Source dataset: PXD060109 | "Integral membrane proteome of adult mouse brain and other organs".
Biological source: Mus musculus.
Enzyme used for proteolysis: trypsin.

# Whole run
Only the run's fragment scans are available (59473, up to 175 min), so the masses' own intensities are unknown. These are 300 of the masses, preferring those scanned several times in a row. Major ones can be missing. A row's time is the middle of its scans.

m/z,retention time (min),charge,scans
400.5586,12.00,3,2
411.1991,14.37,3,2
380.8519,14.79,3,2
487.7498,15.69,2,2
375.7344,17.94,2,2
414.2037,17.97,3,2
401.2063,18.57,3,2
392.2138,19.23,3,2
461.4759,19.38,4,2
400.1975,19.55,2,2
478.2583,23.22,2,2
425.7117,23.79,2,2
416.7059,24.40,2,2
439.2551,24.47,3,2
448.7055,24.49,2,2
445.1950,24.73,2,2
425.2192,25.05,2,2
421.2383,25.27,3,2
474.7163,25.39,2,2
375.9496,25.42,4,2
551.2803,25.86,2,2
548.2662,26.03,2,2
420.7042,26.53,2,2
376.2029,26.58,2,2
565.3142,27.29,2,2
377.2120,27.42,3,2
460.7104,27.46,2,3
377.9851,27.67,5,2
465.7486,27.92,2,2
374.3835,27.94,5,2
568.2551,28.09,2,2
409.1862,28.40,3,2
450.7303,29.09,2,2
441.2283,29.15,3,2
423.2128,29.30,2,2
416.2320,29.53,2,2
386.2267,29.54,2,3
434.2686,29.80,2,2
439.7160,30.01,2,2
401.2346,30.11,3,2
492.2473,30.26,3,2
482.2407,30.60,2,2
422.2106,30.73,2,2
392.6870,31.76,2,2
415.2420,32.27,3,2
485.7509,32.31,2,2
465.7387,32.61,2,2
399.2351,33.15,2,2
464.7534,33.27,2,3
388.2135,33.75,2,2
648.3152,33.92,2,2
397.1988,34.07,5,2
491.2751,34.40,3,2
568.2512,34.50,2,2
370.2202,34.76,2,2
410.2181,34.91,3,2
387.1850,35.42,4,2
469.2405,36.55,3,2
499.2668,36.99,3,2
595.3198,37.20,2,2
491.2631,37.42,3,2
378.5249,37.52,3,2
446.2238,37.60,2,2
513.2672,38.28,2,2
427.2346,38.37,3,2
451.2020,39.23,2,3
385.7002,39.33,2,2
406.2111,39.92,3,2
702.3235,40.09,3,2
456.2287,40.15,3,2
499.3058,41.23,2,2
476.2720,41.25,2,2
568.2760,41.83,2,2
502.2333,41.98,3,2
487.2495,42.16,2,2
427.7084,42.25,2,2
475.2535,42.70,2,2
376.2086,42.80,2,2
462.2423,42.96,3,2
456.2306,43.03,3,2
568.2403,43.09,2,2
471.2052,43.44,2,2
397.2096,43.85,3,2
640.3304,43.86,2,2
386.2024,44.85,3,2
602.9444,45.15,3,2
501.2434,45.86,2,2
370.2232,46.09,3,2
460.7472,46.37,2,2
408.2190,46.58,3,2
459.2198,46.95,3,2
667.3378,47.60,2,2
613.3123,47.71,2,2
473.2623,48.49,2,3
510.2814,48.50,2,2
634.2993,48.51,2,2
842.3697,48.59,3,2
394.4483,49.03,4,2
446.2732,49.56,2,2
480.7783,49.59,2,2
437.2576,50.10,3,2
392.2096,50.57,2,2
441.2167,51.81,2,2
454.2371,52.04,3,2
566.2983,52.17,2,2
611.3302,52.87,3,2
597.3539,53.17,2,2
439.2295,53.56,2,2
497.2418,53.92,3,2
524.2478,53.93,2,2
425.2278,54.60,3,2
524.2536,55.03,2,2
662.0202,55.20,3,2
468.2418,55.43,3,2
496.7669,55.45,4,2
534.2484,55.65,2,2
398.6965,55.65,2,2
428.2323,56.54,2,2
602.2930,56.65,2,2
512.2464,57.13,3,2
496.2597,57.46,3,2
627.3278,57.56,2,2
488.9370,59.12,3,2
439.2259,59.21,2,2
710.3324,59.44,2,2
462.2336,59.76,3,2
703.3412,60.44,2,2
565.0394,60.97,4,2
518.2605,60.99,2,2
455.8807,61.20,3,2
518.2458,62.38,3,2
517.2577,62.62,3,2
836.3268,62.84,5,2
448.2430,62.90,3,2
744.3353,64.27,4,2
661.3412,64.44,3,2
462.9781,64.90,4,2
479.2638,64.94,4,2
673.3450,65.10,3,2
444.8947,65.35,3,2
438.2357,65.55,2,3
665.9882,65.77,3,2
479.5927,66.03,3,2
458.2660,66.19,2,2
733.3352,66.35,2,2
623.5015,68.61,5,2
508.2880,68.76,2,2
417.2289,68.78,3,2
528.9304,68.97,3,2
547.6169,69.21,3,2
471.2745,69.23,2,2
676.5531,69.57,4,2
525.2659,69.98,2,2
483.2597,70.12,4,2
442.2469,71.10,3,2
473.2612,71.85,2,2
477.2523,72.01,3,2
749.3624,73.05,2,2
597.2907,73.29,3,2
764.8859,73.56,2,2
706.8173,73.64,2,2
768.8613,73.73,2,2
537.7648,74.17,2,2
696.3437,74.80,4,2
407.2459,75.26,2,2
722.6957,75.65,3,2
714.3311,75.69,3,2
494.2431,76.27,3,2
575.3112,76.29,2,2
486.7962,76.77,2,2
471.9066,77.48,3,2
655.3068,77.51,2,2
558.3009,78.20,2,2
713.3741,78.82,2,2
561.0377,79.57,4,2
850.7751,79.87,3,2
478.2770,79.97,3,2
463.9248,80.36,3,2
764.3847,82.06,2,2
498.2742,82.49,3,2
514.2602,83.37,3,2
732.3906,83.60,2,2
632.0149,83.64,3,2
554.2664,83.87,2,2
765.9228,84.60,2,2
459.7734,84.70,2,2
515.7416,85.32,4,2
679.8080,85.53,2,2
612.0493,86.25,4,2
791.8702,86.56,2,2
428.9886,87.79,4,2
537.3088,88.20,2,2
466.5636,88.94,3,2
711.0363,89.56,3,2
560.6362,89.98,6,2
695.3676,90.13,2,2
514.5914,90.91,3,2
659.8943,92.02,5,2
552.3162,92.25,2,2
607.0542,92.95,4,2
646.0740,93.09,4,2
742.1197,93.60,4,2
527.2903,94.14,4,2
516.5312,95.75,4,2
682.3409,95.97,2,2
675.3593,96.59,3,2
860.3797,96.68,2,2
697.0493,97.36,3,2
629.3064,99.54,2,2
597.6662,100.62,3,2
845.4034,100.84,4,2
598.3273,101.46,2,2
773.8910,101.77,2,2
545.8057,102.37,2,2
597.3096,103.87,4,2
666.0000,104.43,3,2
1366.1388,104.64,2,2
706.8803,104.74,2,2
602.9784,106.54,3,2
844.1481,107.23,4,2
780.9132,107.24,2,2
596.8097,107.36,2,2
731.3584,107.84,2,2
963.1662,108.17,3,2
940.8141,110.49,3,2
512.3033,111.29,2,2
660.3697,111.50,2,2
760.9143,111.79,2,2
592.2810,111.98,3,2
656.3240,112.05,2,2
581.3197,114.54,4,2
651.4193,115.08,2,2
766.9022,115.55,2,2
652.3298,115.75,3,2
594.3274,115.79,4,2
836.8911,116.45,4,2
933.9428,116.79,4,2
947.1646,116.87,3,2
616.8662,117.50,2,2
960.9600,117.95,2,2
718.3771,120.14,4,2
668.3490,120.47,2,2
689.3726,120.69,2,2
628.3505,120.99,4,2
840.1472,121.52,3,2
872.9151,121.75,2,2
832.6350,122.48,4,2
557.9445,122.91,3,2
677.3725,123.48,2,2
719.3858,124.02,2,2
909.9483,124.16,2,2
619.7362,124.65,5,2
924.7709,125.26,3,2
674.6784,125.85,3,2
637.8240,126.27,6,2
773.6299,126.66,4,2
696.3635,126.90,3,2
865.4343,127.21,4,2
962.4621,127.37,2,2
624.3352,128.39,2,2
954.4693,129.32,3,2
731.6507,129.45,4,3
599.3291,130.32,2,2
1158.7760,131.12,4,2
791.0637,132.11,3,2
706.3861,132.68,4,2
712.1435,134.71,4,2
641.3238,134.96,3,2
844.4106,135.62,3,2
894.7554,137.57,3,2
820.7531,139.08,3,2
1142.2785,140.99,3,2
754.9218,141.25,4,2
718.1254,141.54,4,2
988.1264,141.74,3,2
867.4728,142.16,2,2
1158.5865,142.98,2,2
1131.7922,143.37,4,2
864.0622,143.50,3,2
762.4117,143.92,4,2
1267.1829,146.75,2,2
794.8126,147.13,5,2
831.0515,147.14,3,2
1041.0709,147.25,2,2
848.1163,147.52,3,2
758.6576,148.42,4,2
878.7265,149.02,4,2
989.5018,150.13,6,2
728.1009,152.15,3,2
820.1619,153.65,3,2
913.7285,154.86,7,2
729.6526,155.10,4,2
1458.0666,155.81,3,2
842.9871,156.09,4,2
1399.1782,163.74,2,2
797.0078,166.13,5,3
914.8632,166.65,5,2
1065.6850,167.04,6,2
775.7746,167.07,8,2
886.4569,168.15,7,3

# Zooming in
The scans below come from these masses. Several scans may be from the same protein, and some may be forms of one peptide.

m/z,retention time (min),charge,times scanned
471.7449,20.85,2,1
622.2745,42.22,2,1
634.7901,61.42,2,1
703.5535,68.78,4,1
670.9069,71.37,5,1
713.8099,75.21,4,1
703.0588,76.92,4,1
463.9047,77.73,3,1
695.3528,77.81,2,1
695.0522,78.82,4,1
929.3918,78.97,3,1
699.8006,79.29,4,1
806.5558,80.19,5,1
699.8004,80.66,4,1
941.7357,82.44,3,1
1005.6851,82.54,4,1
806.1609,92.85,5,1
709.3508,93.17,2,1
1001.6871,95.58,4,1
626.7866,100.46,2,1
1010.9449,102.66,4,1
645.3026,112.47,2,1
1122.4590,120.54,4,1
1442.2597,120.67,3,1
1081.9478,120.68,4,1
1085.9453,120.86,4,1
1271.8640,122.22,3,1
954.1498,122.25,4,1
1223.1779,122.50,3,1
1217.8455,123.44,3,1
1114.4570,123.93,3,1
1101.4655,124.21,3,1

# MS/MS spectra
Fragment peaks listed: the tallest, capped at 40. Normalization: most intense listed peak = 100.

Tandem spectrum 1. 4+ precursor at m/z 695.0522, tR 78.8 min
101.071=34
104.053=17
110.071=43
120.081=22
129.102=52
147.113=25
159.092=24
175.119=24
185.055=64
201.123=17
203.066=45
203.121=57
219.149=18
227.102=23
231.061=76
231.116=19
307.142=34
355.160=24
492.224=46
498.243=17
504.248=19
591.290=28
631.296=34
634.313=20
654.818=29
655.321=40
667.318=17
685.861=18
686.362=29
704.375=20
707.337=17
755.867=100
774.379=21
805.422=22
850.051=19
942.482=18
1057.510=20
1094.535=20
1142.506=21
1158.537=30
Leading candidate: DDAD(-h2o)WAHGDSSQPEQVDHTLVGQC(cam)K
Probability: 15%
Lower-ranked matches: DDADWAHGD(-h2o)SSQPEQVDHTLVGQC(cam)K [15%]; DDADWAHGDS(-h2o)SQPEQVDHTLVGQC(cam)K [5%]; DDADWAHGDSS(-h2o)QPEQVDHTLVGQC(cam)K [5%]
The site of the modification is ambiguous.
From: Meprin A subunit alpha (Mep1a, P28825), if the peptide is right
Annotation for the first candidate: 755.87 [y13++] | 231.06 [b2] | 129.10 [y1-H2O] | 492.22 [y4] | 203.07 [a2] | 110.07 [immonium H] | 307.14 [y2] | 101.07 [immonium Q] | 591.29 [y5] | 147.11 [y1] | 159.09 [immonium W] | 355.16 [int. QPE] | 227.10 [int. PE] | 805.42 [y7] | 634.31 [y11-NH3++] | 1057.51 [y9] | 704.38 [y6] | 504.25 [y13+++] | 942.48 [y8] | 707.34 [y12++]

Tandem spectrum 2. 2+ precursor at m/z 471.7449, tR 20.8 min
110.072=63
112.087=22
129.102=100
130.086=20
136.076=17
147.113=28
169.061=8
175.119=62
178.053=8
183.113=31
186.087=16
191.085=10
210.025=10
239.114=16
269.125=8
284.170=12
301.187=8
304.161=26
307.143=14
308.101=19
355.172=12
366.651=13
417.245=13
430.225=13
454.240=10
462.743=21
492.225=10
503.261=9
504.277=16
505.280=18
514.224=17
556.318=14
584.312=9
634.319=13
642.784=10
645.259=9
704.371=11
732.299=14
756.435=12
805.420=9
Leading candidate: HTLVGQC(cam)K
Probability: 99%
Lower-ranked matches: none
From: Meprin A subunit alpha (Mep1a, P28825)
Annotation: 129.10 [y1-H2O] | 110.07 [immonium H] | 147.11 [y1] | 462.74 [precursor-H2O++] | 130.09 [y1-NH3] | 239.11 [b2] | 307.14 [y2] | 704.37 [y6] | 492.23 [y4] | 805.42 [y7]

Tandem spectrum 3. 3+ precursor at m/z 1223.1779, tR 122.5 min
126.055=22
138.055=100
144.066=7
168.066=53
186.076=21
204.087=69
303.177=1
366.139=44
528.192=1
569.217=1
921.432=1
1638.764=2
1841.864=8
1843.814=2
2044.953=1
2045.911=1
Leading candidate: no reliable match

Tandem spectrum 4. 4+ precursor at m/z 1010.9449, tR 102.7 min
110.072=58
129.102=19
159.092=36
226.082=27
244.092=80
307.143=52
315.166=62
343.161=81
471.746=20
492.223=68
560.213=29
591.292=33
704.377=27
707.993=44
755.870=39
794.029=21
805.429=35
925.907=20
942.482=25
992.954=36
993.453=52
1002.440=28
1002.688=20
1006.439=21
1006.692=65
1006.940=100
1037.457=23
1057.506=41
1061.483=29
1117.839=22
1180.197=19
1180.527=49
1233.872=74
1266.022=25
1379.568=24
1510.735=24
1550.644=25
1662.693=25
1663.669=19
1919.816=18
Leading candidate: (fo)-TNVC(cam)GMIQGTRDDADWAHGDSSQPEQVDHTLVGQC(cam)K
Probability: 40%
Lower-ranked matches: none
From: Meprin A subunit alpha (Mep1a, P28825), if the peptide is right
Annotation: 1006.94 [precursor-NH3++++ isotope] | 343.16 [b3] | 244.09 [b2] | 492.22 [y4] | 1006.69 [precursor-NH3++++] | 315.17 [a3] | 110.07 [immonium H] | 993.45 [y18++ isotope] | 307.14 [y2] | 1180.53 [y32+++ isotope] | 707.99 [y19+++] | 1057.51 [y9] | 755.87 [y13++] | 992.95 [y18++] | 159.09 [immonium W] | 805.43 [y7] | 591.29 [y5] | 560.21 [b5] | 1061.48 [y19++] | 704.38 [y6] | 226.08 [b2-H2O] | 1266.02 [b23++] | 1662.69 [b15] | 942.48 [y8] | 1510.74 [y13] | 1006.44 [precursor-H2O++++] | 471.75 [y8++] | 1180.20 [y32+++] | 129.10 [y1-H2O] | 1919.82 [b17]

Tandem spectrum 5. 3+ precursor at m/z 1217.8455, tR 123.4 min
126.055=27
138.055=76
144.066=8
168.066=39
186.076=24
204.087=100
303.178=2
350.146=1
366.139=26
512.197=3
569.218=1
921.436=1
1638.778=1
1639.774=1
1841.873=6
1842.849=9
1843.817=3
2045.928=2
Leading candidate: unassigned

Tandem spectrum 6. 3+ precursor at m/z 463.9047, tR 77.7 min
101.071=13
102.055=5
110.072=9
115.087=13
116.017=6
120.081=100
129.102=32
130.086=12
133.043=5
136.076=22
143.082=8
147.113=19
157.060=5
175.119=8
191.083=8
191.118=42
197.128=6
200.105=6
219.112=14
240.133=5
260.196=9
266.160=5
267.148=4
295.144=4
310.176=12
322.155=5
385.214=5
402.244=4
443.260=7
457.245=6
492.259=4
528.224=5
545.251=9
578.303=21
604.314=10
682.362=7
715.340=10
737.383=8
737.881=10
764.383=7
Leading candidate: KQQC(cam)LQFFYK
Probability: 99%
Lower-ranked matches: none
From: Meprin A subunit alpha (Mep1a, P28825)
Annotation: 120.08 [b2-H2O++] | 129.10 [y1-H2O] | 136.08 [immonium Y] | 147.11 [y1] | 101.07 [immonium Q] | 130.09 [y1-NH3] | 310.18 [y2] | 604.31 [y4] | 715.34 [y5-NH3] | 545.25 [b4] | 457.25 [y3] | 528.22 [b4-NH3] | 133.04 [immonium C(cam)] | 240.13 [b2-NH3] | 267.15 [int. FF-CO] | 295.14 [int. FF]

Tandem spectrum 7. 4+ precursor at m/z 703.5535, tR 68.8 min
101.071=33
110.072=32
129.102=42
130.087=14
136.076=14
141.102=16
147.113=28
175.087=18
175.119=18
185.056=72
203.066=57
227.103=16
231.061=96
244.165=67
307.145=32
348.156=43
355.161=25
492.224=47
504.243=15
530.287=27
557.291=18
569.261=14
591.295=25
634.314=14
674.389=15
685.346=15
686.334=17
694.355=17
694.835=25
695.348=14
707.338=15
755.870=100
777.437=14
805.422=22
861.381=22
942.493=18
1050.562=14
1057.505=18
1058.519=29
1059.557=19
Leading candidate: DDADW(ox)AHGDSSQPEQVDHTLVGQC(cam)K
Probability: 25%
Lower-ranked matches: DDADWAH(ox)GDSSQPEQVDHTLVGQC(cam)K [5%]
The site of the modification is ambiguous.
From: Meprin A subunit alpha (Mep1a, P28825), if the peptide is right
Annotation for the first candidate: 755.87 [y13++] | 231.06 [b2] | 203.07 [a2] | 492.22 [y4] | 129.10 [y1-H2O] | 101.07 [immonium Q] | 110.07 [immonium H] | 307.15 [y2] | 147.11 [y1] | 591.30 [y5] | 355.16 [int. QPE] | 805.42 [y7] | 942.49 [y8] | 1057.51 [y9] | 227.10 [int. PE] | 504.24 [y13+++] | 707.34 [y12++] | 634.31 [y11-NH3++] | 130.09 [y1-NH3]

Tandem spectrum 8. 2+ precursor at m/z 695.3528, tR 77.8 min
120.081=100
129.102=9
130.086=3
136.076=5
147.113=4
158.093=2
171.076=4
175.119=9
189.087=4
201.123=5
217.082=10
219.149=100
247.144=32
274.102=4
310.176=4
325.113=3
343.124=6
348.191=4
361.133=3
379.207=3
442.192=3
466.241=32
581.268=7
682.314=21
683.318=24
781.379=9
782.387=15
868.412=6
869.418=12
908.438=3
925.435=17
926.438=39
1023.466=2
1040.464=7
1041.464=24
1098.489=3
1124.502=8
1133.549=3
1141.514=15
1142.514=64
Leading candidate: KQQC(cam)LQFFYK
Probability: 90%
Lower-ranked matches: none
From: Meprin A subunit alpha (Mep1a, P28825)
Annotation: 120.08 [immonium F] | 129.10 [y1-H2O] | 136.08 [immonium Y] | 310.18 [y2] | 147.11 [y1] | 130.09 [y1-NH3] | 1133.55 [y8]
Likely interfering peptide: FVTDGSVTDSGFR/2 at m/z 694.33, with 175.12 [y1] | 247.14 [b2] | 348.19 [b3] | 379.21 [y3] | 466.24 [y4] | 581.27 [y5] | 682.31 [y6] | 781.38 [y7] | 868.41 [y8] | 925.44 [y9] | 1040.46 [y10] | 1141.51 [y11]

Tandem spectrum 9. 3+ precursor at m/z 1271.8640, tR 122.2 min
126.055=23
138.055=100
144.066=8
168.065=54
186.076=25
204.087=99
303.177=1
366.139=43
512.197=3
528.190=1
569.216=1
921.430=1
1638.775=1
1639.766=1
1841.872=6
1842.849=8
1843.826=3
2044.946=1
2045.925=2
Leading candidate: no peptide assigned

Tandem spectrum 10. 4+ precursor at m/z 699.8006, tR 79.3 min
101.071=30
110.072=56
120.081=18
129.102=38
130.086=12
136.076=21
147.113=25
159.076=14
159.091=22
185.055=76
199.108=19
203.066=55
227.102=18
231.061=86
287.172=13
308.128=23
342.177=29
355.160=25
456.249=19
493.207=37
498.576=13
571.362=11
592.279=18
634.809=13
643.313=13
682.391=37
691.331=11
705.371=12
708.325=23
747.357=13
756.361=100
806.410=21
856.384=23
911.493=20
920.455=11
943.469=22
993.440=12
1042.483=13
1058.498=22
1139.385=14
Leading candidate: DDADWAHGDSSQPEQVDHTLVGQ(deam)C(cam)K
Probability: 95%
Lower-ranked matches: none
From: Meprin A subunit alpha (Mep1a, P28825)
Annotation: 756.36 [y13++] | 231.06 [b2] | 110.07 [immonium H] | 203.07 [a2] | 129.10 [y1-H2O] | 493.21 [y4] | 101.07 [immonium Q] | 147.11 [y1] | 355.16 [int. QPE] | 708.33 [y19+++] | 943.47 [y8] | 159.09 [immonium W] | 1058.50 [y9] | 806.41 [y7] | 199.11 [int. PE-CO] | 592.28 [y5] | 227.10 [int. PE] | 643.31 [y11++] | 634.81 [y11-NH3++] | 747.36 [y13-H2O++] | 705.37 [y6] | 130.09 [y1-NH3] | 993.44 [y18++]

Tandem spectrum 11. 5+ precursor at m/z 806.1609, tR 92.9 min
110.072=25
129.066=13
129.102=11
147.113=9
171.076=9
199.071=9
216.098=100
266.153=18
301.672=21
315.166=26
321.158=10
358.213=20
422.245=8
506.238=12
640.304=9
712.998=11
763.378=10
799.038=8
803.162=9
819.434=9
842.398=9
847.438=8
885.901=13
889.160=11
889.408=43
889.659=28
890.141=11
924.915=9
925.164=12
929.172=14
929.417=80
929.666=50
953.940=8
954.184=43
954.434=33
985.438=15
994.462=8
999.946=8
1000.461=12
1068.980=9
Leading candidate: TNVC(cam)GMIQGTRDDADWAHGDSSQPEQVDHTLVGQC(pam)K
Probability: 40%
Lower-ranked matches: none
From: Meprin A subunit alpha (Mep1a, P28825), if the peptide is right
Annotation: 216.10 [b2] | 315.17 [b3] | 110.07 [immonium H] | 506.24 [y4] | 129.10 [y1-H2O] | 321.16 [y2] | 819.43 [y7] | 147.11 [y1] | 199.07 [b2-NH3]

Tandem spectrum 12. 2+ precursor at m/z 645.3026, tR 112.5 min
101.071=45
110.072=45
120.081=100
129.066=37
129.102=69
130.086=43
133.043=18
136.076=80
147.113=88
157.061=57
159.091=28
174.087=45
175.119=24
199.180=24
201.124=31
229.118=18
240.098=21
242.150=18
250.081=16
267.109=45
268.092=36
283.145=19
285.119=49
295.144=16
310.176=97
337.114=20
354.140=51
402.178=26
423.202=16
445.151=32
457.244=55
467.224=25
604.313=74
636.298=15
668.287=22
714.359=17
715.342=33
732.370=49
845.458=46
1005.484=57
Against scan 6, the neutral mass is about 100.10 Da lighter. The peaks in common include that scan's y1, y2, y3 and y4. Moved by the same mass: scan 6's b4 to 445.15 (b3 here).
Leading candidate: (fo)-QQC(cam)LQFFYK
Probability: 90%
Lower-ranked matches: none
From: Meprin A subunit alpha (Mep1a, P28825)
Annotation: 120.08 [immonium F] | 310.18 [y2] | 147.11 [y1] | 136.08 [immonium Y] | 604.31 [y4] | 129.10 [y1-H2O] | 157.06 [b1] | 1005.48 [y7] | 457.24 [y3] | 285.12 [b2] | 732.37 [y5] | 845.46 [y6] | 267.11 [b2-H2O] | 101.07 [immonium Q] | 130.09 [y1-NH3] | 129.07 [a1] | 268.09 [b2-NH3] | 715.34 [y5-NH3] | 445.15 [b3] | 402.18 [int. QC(cam)L] | 668.29 [b5-H2O] | 133.04 [immonium C(cam)] | 242.15 [int. LQ] | 423.20 [int. QFF] | 295.14 [int. FF] | 636.30 [precursor-H2O++]

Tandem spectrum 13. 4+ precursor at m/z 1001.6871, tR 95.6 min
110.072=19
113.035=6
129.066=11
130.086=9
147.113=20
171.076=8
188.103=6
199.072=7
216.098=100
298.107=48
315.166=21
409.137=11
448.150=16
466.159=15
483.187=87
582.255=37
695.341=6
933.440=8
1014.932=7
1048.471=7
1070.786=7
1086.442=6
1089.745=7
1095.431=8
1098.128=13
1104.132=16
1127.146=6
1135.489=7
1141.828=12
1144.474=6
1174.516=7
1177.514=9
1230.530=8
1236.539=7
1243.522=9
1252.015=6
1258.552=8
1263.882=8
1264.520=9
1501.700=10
Leading candidate: TNVC(cam)GMIQGTRDDADWAHGDSSQPEQVDHTLVGQC(triox)K
Probability: 40%
Lower-ranked matches: none
From: Meprin A subunit alpha (Mep1a, P28825), if the peptide is right
Annotation: 216.10 [b2] | 483.19 [y4] | 298.11 [y2] | 582.26 [y5] | 315.17 [b3] | 147.11 [y1] | 110.07 [immonium H] | 466.16 [y4-NH3] | 409.14 [y3-NH3] | 1501.70 [y13] | 1243.52 [b23-NH3++] | 130.09 [y1-NH3] | 933.44 [y8] | 1230.53 [y33+++] | 1014.93 [b18++] | 1048.47 [y9] | 199.07 [b2-NH3] | 1174.52 [b32+++] | 188.10 [a2] | 1144.47 [b21++] | 1252.02 [b23++] | 695.34 [y6]

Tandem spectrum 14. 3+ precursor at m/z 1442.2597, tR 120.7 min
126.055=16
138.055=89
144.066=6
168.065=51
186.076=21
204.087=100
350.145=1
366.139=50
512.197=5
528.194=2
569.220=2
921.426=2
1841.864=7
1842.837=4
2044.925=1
Leading candidate: none found

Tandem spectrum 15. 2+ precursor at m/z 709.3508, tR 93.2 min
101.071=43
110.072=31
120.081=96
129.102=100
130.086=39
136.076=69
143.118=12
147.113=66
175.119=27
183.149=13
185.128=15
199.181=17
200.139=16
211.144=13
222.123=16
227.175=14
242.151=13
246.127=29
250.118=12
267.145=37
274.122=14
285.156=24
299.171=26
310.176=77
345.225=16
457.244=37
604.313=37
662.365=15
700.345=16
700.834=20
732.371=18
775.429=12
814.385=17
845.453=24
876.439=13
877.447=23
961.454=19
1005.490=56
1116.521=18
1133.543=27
Compared with scan 6, this peptide measures about 27.99 Da heavier. The peaks in common include that scan's y1, y2, y3 and y4.
Leading candidate: (fo)-KQQC(cam)LQFFYK
Probability: 70%
Lower-ranked matches: none
From: Meprin A subunit alpha (Mep1a, P28825), if the peptide is right
Annotation: 129.10 [a1] | 120.08 [immonium F] | 310.18 [y2] | 136.08 [immonium Y] | 147.11 [y1] | 1005.49 [y7] | 101.07 [immonium Q] | 130.09 [y1-NH3] | 267.15 [b2-H2O] | 604.31 [y4] | 457.24 [y3] | 246.13 [int. C(cam)L-CO] | 1133.54 [y8] | 845.45 [y6] | 285.16 [b2] | 700.83 [precursor-NH3++] | 961.45 [b7] | 732.37 [y5] | 1116.52 [y8-NH3] | 814.39 [b6] | 700.35 [precursor-H2O++] | 274.12 [int. C(cam)L] | 242.15 [int. LQ]

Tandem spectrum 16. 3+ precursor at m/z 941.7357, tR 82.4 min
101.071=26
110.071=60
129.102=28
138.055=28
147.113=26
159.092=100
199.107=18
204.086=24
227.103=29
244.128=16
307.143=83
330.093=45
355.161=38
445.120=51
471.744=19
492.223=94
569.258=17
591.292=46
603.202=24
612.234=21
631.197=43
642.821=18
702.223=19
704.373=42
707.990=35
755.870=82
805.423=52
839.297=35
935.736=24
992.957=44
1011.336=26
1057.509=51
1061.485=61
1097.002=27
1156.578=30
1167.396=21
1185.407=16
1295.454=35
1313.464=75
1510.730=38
Compared with scan 2, this peptide measures about 1880.71 Da heavier. Recurring here: that scan's y1, y2, y4, y6 and y7.
Leading candidate: (fo)-DDADWAHGDSSQPEQVDHTLVGQC(cam)K
Probability: 80%
Lower-ranked matches: none
From: Meprin A subunit alpha (Mep1a, P28825), if the peptide is right
Annotation: 159.09 [immonium W] | 492.22 [y4] | 307.14 [y2] | 755.87 [y13++] | 1313.46 [b12] | 1061.49 [y19++] | 110.07 [immonium H] | 805.42 [y7] | 1057.51 [y9] | 445.12 [b4] | 591.29 [y5] | 330.09 [b3] | 992.96 [y18++] | 631.20 [b5] | 704.37 [y6] | 355.16 [int. QPE] | 1510.73 [y13] | 1295.45 [b12-H2O] | 839.30 [b7] | 1156.58 [y10] | 227.10 [int. PE] | 129.10 [y1-H2O] | 1097.00 [y20++] | 101.07 [immonium Q] | 1011.34 [b9] | 147.11 [y1] | 603.20 [a5] | 935.74 [precursor-H2O+++] | 1167.40 [b11-H2O] | 471.74 [y8++] | 642.82 [y11++] | 199.11 [int. PE-CO] | 569.26 [int. PEQVD] | 1185.41 [b11]

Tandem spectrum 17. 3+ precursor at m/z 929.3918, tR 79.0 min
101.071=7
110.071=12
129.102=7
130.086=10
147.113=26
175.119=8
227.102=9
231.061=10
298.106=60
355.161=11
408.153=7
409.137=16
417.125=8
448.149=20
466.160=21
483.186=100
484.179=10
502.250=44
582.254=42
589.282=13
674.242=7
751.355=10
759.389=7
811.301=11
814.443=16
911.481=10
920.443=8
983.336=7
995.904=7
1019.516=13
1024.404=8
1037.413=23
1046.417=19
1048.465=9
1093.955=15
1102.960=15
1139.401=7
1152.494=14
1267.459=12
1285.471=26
Against scan 10, the neutral mass is about 10.02 Da lighter. Recurring here: scan 10's b2 and y1. Moved by the same mass, divided by the ion's charge: that scan's y4 to 483.19, y5 to 582.25, y9 to 1048.47, y13++ to 751.36.
Leading candidate: DDADWAHGDSSQPEQVDHTLVGQC(triox)K
Probability: 85%
Lower-ranked matches: none
From: Meprin A subunit alpha (Mep1a, P28825)
Annotation: 483.19 [y4] | 298.11 [y2] | 582.25 [y5] | 1285.47 [b12] | 147.11 [y1] | 1037.41 [b19-H2O++] | 466.16 [y4-NH3] | 1046.42 [b19++] | 409.14 [y3-NH3] | 1093.96 [b20-H2O++] | 1102.96 [b20++] | 1152.49 [b21++] | 110.07 [immonium H] | 1267.46 [b12-H2O] | 355.16 [int. QPE] | 811.30 [b7] | 751.36 [y13++] | 231.06 [b2] | 130.09 [y1-NH3] | 227.10 [int. PE] | 1048.47 [y9] | 417.13 [b4] | 674.24 [b6] | 129.10 [y1-H2O] | 408.15 [y3-H2O] | 101.07 [immonium Q] | 1139.40 [b11-H2O]

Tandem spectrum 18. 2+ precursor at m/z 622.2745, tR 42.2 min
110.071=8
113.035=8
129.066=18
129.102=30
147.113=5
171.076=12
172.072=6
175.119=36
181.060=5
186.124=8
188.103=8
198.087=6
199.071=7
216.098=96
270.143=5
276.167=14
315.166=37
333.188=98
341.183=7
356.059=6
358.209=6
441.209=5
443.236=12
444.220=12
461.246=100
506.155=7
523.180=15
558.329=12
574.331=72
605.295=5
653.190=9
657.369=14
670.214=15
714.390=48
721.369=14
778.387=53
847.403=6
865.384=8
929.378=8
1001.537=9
Leading candidate: TNVC(triox)GM(ox)IQGTR
Probability: 90%
Lower-ranked matches: none
From: Meprin A subunit alpha (Mep1a, P28825)
Annotation: 461.25 [y4] | 333.19 [y3] | 216.10 [b2] | 574.33 [y5] | 778.39 [y7] | 714.39 [y7-CH4SO] | 315.17 [b3] | 175.12 [y1] | 523.18 [b5] | 670.21 [b6] | 276.17 [y2] | 721.37 [y6] | 657.37 [y6-CH4SO] | 444.22 [y4-NH3] | 443.24 [y4-H2O] | 653.19 [b6-NH3] | 188.10 [a2] | 865.38 [y8-CH4SO] | 929.38 [y8] | 199.07 [b2-NH3] | 506.16 [b5-NH3] | 356.06 [int. C(triox)GM(ox)] | 198.09 [b2-H2O]

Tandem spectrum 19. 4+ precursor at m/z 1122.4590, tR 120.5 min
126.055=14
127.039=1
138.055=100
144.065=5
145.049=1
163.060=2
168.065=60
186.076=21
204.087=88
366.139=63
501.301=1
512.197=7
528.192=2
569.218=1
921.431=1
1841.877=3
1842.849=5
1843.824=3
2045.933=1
Leading candidate: not identified

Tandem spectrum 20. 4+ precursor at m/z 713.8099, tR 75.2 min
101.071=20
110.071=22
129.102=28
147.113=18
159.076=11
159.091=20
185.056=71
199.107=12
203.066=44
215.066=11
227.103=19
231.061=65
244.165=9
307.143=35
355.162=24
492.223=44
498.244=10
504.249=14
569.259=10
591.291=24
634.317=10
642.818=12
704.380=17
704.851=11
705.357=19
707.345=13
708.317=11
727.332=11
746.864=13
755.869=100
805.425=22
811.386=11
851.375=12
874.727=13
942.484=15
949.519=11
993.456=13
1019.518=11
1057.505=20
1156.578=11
Leading candidate: DDADWAH(cam)GDSSQPEQVDHTLVGQC(cam)K
Probability: 45%
Lower-ranked matches: DDADWAHGD(cam)SSQPEQVDHTLVGQC(cam)K [10%]; DDAD(cam)WAHGDSSQPEQVDHTLVGQC(cam)K [10%]
The site of the modification is ambiguous.
From: Meprin A subunit alpha (Mep1a, P28825), if the peptide is right
Annotation for the first candidate: 755.87 [y13++] | 231.06 [b2] | 492.22 [y4] | 203.07 [a2] | 307.14 [y2] | 129.10 [y1-H2O] | 355.16 [int. QPE] | 591.29 [y5] | 110.07 [immonium H] | 805.43 [y7] | 1057.51 [y9] | 101.07 [immonium Q] | 159.09 [immonium W] | 227.10 [int. PE] | 147.11 [y1] | 704.38 [y6] | 942.48 [y8] | 504.25 [y13+++] | 874.73 [y23+++] | 707.35 [y12++] | 746.86 [y13-H2O++] | 199.11 [int. PE-CO] | 642.82 [y11++] | 811.39 [y14-NH3++] | 1156.58 [y10] | 569.26 [int. PEQVD]

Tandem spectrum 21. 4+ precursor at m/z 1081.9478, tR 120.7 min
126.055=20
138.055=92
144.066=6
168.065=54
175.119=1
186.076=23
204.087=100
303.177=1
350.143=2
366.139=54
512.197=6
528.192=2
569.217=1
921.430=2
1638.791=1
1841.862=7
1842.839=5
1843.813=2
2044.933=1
Leading candidate: none found

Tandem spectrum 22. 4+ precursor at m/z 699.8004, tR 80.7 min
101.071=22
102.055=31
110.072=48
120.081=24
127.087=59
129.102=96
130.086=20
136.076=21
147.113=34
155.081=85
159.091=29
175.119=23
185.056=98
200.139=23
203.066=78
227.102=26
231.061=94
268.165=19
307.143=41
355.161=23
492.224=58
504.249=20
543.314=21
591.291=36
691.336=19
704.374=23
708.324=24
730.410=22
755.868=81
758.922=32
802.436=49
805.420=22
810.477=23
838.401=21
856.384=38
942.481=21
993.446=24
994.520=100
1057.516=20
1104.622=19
Same precursor as scan 10. A modification may sit on another residue here, which would move the fragments between the two sites. Recurring here: that scan's b2, y1, y18++ and y19+++.
Leading candidate: DDADWAHGDSSQ(deam)PEQVDHTLVGQC(cam)K
Probability: 90%
Lower-ranked matches: none
From: Meprin A subunit alpha (Mep1a, P28825)
Annotation: 129.10 [y1-H2O] | 231.06 [b2] | 755.87 [y13++] | 203.07 [a2] | 492.22 [y4] | 110.07 [immonium H] | 307.14 [y2] | 591.29 [y5] | 147.11 [y1] | 102.06 [immonium E] | 159.09 [immonium W] | 227.10 [int. Q(deam)P] | 708.32 [y19+++] | 993.45 [y18++] | 355.16 [int. PEQ] | 704.37 [y6] | 805.42 [y7] | 101.07 [immonium Q] | 942.48 [y8] | 130.09 [y1-NH3] | 504.25 [y13+++] | 1057.52 [y9]

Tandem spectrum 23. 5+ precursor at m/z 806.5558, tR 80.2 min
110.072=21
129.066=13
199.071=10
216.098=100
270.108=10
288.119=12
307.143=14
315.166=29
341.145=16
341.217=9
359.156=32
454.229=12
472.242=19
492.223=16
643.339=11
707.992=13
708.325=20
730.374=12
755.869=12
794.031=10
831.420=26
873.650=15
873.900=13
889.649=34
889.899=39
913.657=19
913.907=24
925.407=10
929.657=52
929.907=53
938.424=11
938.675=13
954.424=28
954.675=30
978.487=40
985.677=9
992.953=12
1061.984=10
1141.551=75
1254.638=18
Against scan 22, the neutral mass is about 1232.57 Da heavier. Shared peaks include that scan's y2, y4 and y13++.
Leading candidate: TNVC(cam)GM(ox)IQGTRDDADWAHGDSSQPEQVDHTLVGQC(cam)K
Probability: 60%
Lower-ranked matches: none
From: Meprin A subunit alpha (Mep1a, P28825), if the peptide is right
Annotation: 216.10 [b2] | 315.17 [b3] | 110.07 [immonium H] | 708.33 [y19+++ isotope] | 492.22 [y4] | 307.14 [y2] | 707.99 [y19+++] | 992.95 [y18++] | 454.23 [int. PEQV] | 755.87 [y13++] | 199.07 [b2-NH3]

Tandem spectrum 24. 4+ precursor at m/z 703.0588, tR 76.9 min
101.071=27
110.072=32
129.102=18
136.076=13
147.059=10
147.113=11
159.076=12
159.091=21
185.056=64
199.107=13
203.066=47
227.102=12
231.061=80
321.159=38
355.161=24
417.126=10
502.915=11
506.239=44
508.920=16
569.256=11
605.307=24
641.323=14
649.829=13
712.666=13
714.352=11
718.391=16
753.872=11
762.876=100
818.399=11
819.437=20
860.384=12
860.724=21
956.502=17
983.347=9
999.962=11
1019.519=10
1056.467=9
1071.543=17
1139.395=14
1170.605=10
Against scan 10, the neutral mass is about 13.03 Da heavier. The peaks in common include that scan's b2 and y1. Shifted by that mass: that scan's y4 to 506.24, y5 to 605.31, y6 to 718.39, y7 to 819.44, y8 to 956.50.
Leading candidate: DDADWAHGDSSQPEQVDHTLVGQC(pam)K
Probability: 90%
Lower-ranked matches: none
From: Meprin A subunit alpha (Mep1a, P28825)
Annotation: 762.88 [y13++] | 231.06 [b2] | 203.07 [a2] | 506.24 [y4] | 321.16 [y2] | 110.07 [immonium H] | 101.07 [immonium Q] | 605.31 [y5] | 355.16 [int. QPE] | 860.72 [y23+++ isotope] | 159.09 [immonium W] | 819.44 [y7] | 129.10 [y1-H2O] | 956.50 [y8] | 508.92 [y13+++] | 718.39 [y6] | 641.32 [y11-NH3++] | 1139.40 [b11-H2O] | 649.83 [y11++] | 199.11 [int. PE-CO] | 712.67 [y19+++] | 860.38 [y23+++] | 227.10 [int. PE] | 999.96 [y18++] | 569.26 [int. PEQVD] | 147.11 [y1] | 818.40 [y14-NH3++] | 714.35 [y12++] | 753.87 [y13-H2O++] | 417.13 [b4] | 983.35 [b9]

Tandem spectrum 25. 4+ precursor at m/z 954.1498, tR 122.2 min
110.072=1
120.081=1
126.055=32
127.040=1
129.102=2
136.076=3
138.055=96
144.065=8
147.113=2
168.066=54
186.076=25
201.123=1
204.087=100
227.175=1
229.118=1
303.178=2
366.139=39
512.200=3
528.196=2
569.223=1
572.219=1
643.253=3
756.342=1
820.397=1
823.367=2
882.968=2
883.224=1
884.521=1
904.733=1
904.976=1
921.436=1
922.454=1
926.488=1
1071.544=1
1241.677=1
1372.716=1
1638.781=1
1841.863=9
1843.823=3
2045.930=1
Leading candidate: none found

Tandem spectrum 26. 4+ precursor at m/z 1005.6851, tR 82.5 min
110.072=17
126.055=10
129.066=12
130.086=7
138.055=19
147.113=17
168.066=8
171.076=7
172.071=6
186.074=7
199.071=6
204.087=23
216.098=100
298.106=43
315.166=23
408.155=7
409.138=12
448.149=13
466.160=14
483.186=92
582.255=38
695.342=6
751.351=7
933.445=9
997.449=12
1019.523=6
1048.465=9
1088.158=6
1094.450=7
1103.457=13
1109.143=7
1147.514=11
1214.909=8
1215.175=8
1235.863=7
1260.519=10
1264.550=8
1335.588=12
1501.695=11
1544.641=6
Leading candidate: TNVC(cam)GM(ox)IQGTRDDADWAHGDSSQPEQVDHTLVGQC(triox)K
Probability: 25%
Lower-ranked matches: TNVC(cam)GMIQGTRDDADW(ox)AHGDSSQPEQVDHTLVGQC(triox)K [10%]
The site of the modification is ambiguous.
From: Meprin A subunit alpha (Mep1a, P28825), if the peptide is right
Annotation for the first candidate: 216.10 [b2] | 483.19 [y4] | 298.11 [y2] | 582.26 [y5] | 315.17 [b3] | 110.07 [immonium H] | 147.11 [y1] | 466.16 [y4-NH3] | 409.14 [y3-NH3] | 1501.70 [y13] | 933.45 [y8] | 1048.47 [y9] | 751.35 [y13++] | 130.09 [y1-NH3] | 1235.86 [y33+++] | 408.16 [y3-H2O] | 1109.14 [b30+++] | 695.34 [y6] | 199.07 [b2-NH3]

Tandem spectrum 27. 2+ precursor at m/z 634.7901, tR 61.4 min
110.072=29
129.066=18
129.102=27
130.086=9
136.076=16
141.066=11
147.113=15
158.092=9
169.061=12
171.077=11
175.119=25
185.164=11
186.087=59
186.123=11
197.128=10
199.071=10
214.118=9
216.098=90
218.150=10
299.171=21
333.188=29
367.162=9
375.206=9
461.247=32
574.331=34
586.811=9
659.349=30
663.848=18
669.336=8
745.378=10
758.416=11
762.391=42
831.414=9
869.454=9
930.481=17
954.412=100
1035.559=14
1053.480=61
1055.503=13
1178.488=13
Against scan 18, the neutral mass is about 25.03 Da heavier. Shared peaks include scan 18's b2, y1, y3, y4 and y5. Shifted by that mass: scan 18's y8 to 954.41.
Leading candidate: TNVC(cam)GM(diox)IQGTR
Probability: 90%
Lower-ranked matches: none
From: Meprin A subunit alpha (Mep1a, P28825)
Annotation: 954.41 [y8] | 216.10 [b2] | 1053.48 [y9] | 186.09 [int. QG] | 574.33 [y5] | 461.25 [y4] | 333.19 [y3] | 175.12 [y1] | 299.17 [int. IQG] | 186.12 [int. NV-CO] | 199.07 [b2-NH3] | 158.09 [y1-NH3] | 214.12 [int. NV]

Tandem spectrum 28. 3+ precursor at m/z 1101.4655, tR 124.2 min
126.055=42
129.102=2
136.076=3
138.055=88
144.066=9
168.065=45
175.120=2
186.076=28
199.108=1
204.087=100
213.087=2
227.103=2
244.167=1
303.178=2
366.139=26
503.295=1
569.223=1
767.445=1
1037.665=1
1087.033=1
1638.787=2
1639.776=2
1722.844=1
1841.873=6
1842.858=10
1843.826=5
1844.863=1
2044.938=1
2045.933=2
Leading candidate: GAGYFMFFN(HexNAc5Hex4)TSLGAR
Probability: 90%
Lower-ranked matches: none
From: Meprin A subunit alpha (Mep1a, P28825)
Annotation: 204.09 [ox HexNAc] | 138.06 [ox HexNAc fragment] | 168.07 [ox HexNAc-2H2O] | 186.08 [ox HexNAc-H2O] | 366.14 [ox HexHexNAc] | 144.07 [ox HexNAc fragment] | 1841.87 [Y1] | 136.08 [immonium Y] | 175.12 [y1] | 2045.93 [Y2 isotope] | 1638.79 [Y0] | 303.18 [y3] | 503.30 [y5] | 2044.94 [Y2]

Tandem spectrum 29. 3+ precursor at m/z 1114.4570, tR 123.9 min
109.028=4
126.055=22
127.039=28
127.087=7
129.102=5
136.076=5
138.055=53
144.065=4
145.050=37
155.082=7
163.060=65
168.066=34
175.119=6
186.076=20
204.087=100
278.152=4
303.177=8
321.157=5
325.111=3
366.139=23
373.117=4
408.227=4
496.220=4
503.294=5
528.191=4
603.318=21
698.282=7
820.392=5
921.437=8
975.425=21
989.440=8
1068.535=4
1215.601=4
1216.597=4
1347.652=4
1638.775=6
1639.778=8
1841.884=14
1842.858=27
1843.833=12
Leading candidate: GAGYFMFFN(HexNAc2Hex8)TSLGAR
Probability: 90%
Lower-ranked matches: none
From: Meprin A subunit alpha (Mep1a, P28825)
Annotation: 204.09 [ox HexNAc] | 138.06 [ox HexNAc fragment] | 168.07 [ox HexNAc-2H2O] | 366.14 [ox HexHexNAc] | 186.08 [ox HexNAc-H2O] | 1841.88 [Y1] | 921.44 [Y1++] | 303.18 [y3] | 1639.78 [Y0 isotope] | 1638.78 [Y0] | 175.12 [y1] | 136.08 [immonium Y] | 503.29 [y5] | 528.19 [ox Hex2HexNAc] | 144.07 [ox HexNAc fragment] | 496.22 [b5]

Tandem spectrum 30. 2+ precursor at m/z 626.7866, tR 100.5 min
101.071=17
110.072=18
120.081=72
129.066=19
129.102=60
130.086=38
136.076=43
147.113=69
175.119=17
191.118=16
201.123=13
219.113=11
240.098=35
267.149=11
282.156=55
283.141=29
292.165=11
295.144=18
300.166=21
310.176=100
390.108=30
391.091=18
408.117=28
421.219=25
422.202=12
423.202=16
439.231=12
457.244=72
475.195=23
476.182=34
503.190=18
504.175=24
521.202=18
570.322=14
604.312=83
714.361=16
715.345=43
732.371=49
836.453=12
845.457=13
Against scan 12, the neutral mass is about 37.03 Da lighter. The peaks in common include that scan's y1, y2, y3, y4, y5 and y6. Shifted by that mass: that scan's b3 to 408.12.
Leading candidate: QQC(triox)LQFFYK
Probability: 90%
Lower-ranked matches: none
From: Meprin A subunit alpha (Mep1a, P28825)
Annotation: 310.18 [y2] | 604.31 [y4] | 457.24 [y3] | 120.08 [immonium F] | 147.11 [y1] | 129.10 [y1-H2O] | 732.37 [y5] | 715.35 [y5-NH3] | 136.08 [immonium Y] | 130.09 [y1-NH3] | 240.10 [b2-NH3] | 390.11 [b3-H2O] | 408.12 [b3] | 504.18 [b4-NH3] | 503.19 [b4-H2O] | 521.20 [b4] | 391.09 [b3-NH3] | 295.14 [int. FF] | 101.07 [a1] | 423.20 [int. QFF] | 845.46 [y6] | 439.23 [y3-H2O] | 292.17 [y2-H2O] | 267.15 [int. FF-CO]

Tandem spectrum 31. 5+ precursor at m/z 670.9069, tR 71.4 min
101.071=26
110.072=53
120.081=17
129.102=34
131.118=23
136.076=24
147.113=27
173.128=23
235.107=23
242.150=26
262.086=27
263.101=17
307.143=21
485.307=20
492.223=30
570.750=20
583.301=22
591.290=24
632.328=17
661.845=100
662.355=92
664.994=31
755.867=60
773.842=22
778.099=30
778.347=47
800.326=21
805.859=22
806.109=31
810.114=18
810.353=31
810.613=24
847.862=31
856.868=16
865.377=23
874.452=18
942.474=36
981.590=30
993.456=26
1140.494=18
Compared with scan 2, this peptide measures about 2408.02 Da heavier. Recurring here: that scan's y1, y2 and y4.
Leading candidate: IQGTRDDADWAHGDSSQPEQVDHTLVGQC(cam)K
Probability: 90%
Lower-ranked matches: none
From: Meprin A subunit alpha (Mep1a, P28825)
Annotation: 755.87 [y13++] | 110.07 [immonium H] | 942.47 [y8] | 129.10 [y1-H2O] | 847.86 [b16-H2O++] | 492.22 [y4] | 147.11 [y1] | 101.07 [immonium Q] | 242.15 [b2] | 591.29 [y5] | 307.14 [y2] | 570.75 [b10-H2O++] | 856.87 [b16++]

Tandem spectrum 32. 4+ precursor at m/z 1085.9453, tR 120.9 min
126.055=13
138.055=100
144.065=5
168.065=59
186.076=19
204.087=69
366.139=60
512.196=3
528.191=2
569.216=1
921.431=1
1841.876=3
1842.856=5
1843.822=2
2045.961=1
Leading candidate: no confident match

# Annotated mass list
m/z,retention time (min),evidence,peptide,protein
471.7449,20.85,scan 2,HTLVGQC(cam)K,Mep1a
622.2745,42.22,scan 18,TNVC(triox)GM(ox)IQGTR,Mep1a
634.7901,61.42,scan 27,TNVC(cam)GM(diox)IQGTR,Mep1a
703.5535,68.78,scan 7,DDADW(ox)AHGDSSQPEQVDHTLVGQC(cam)K (only a guess),"Mep1a, if the peptide is right"
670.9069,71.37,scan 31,IQGTRDDADWAHGDSSQPEQVDHTLVGQC(cam)K,Mep1a
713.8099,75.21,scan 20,DDADWAH(cam)GDSSQPEQVDHTLVGQC(cam)K (only a guess),"Mep1a, if the peptide is right"
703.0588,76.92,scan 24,DDADWAHGDSSQPEQVDHTLVGQC(pam)K,Mep1a
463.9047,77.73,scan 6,KQQC(cam)LQFFYK,Mep1a
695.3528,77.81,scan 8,KQQC(cam)LQFFYK,Mep1a
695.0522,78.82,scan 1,DDAD(-h2o)WAHGDSSQPEQVDHTLVGQC(cam)K (only a guess),"Mep1a, if the peptide is right"
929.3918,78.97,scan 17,DDADWAHGDSSQPEQVDHTLVGQC(triox)K,Mep1a
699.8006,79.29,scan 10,DDADWAHGDSSQPEQVDHTLVGQ(deam)C(cam)K,Mep1a
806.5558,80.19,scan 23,TNVC(cam)GM(ox)IQGTRDDADWAHGDSSQPEQVDHTLVGQC(cam)K (uncertain),"Mep1a, if the peptide is right"
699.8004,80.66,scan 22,DDADWAHGDSSQ(deam)PEQVDHTLVGQC(cam)K,Mep1a
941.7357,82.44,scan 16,(fo)-DDADWAHGDSSQPEQVDHTLVGQC(cam)K (uncertain),"Mep1a, if the peptide is right"
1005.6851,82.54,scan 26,TNVC(cam)GM(ox)IQGTRDDADWAHGDSSQPEQVDHTLVGQC(triox)K (only a guess),"Mep1a, if the peptide is right"
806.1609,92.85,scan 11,TNVC(cam)GMIQGTRDDADWAHGDSSQPEQVDHTLVGQC(pam)K (only a guess),"Mep1a, if the peptide is right"
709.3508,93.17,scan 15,(fo)-KQQC(cam)LQFFYK (uncertain),"Mep1a, if the peptide is right"
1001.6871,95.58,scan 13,TNVC(cam)GMIQGTRDDADWAHGDSSQPEQVDHTLVGQC(triox)K (only a guess),"Mep1a, if the peptide is right"
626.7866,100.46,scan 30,QQC(triox)LQFFYK,Mep1a
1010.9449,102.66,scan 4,(fo)-TNVC(cam)GMIQGTRDDADWAHGDSSQPEQVDHTLVGQC(cam)K (only a guess),"Mep1a, if the peptide is right"
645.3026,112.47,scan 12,(fo)-QQC(cam)LQFFYK,Mep1a
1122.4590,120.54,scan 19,unassigned,-
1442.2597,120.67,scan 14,unassigned,-
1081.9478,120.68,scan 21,unassigned,-
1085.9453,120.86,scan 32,unassigned,-
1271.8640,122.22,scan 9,unassigned,-
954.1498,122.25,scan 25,unassigned,-
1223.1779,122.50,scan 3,unassigned,-
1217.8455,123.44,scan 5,unassigned,-
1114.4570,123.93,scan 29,GAGYFMFFN(HexNAc2Hex8)TSLGAR,Mep1a
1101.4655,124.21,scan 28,GAGYFMFFN(HexNAc5Hex4)TSLGAR,Mep1a

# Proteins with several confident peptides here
- Scans 2, 6, 8, 10, 12, 17, 18, 22, 24, 27, 28, 29, 30 and 31: 7 peptides of Meprin A subunit alpha (Mep1a, P28825). These scans cover residues 273-323 and 339-348 of its 747 residues. Scans 1, 4, 7, 11, 13, 15, 16, 20, 23 and 26 may belong here too.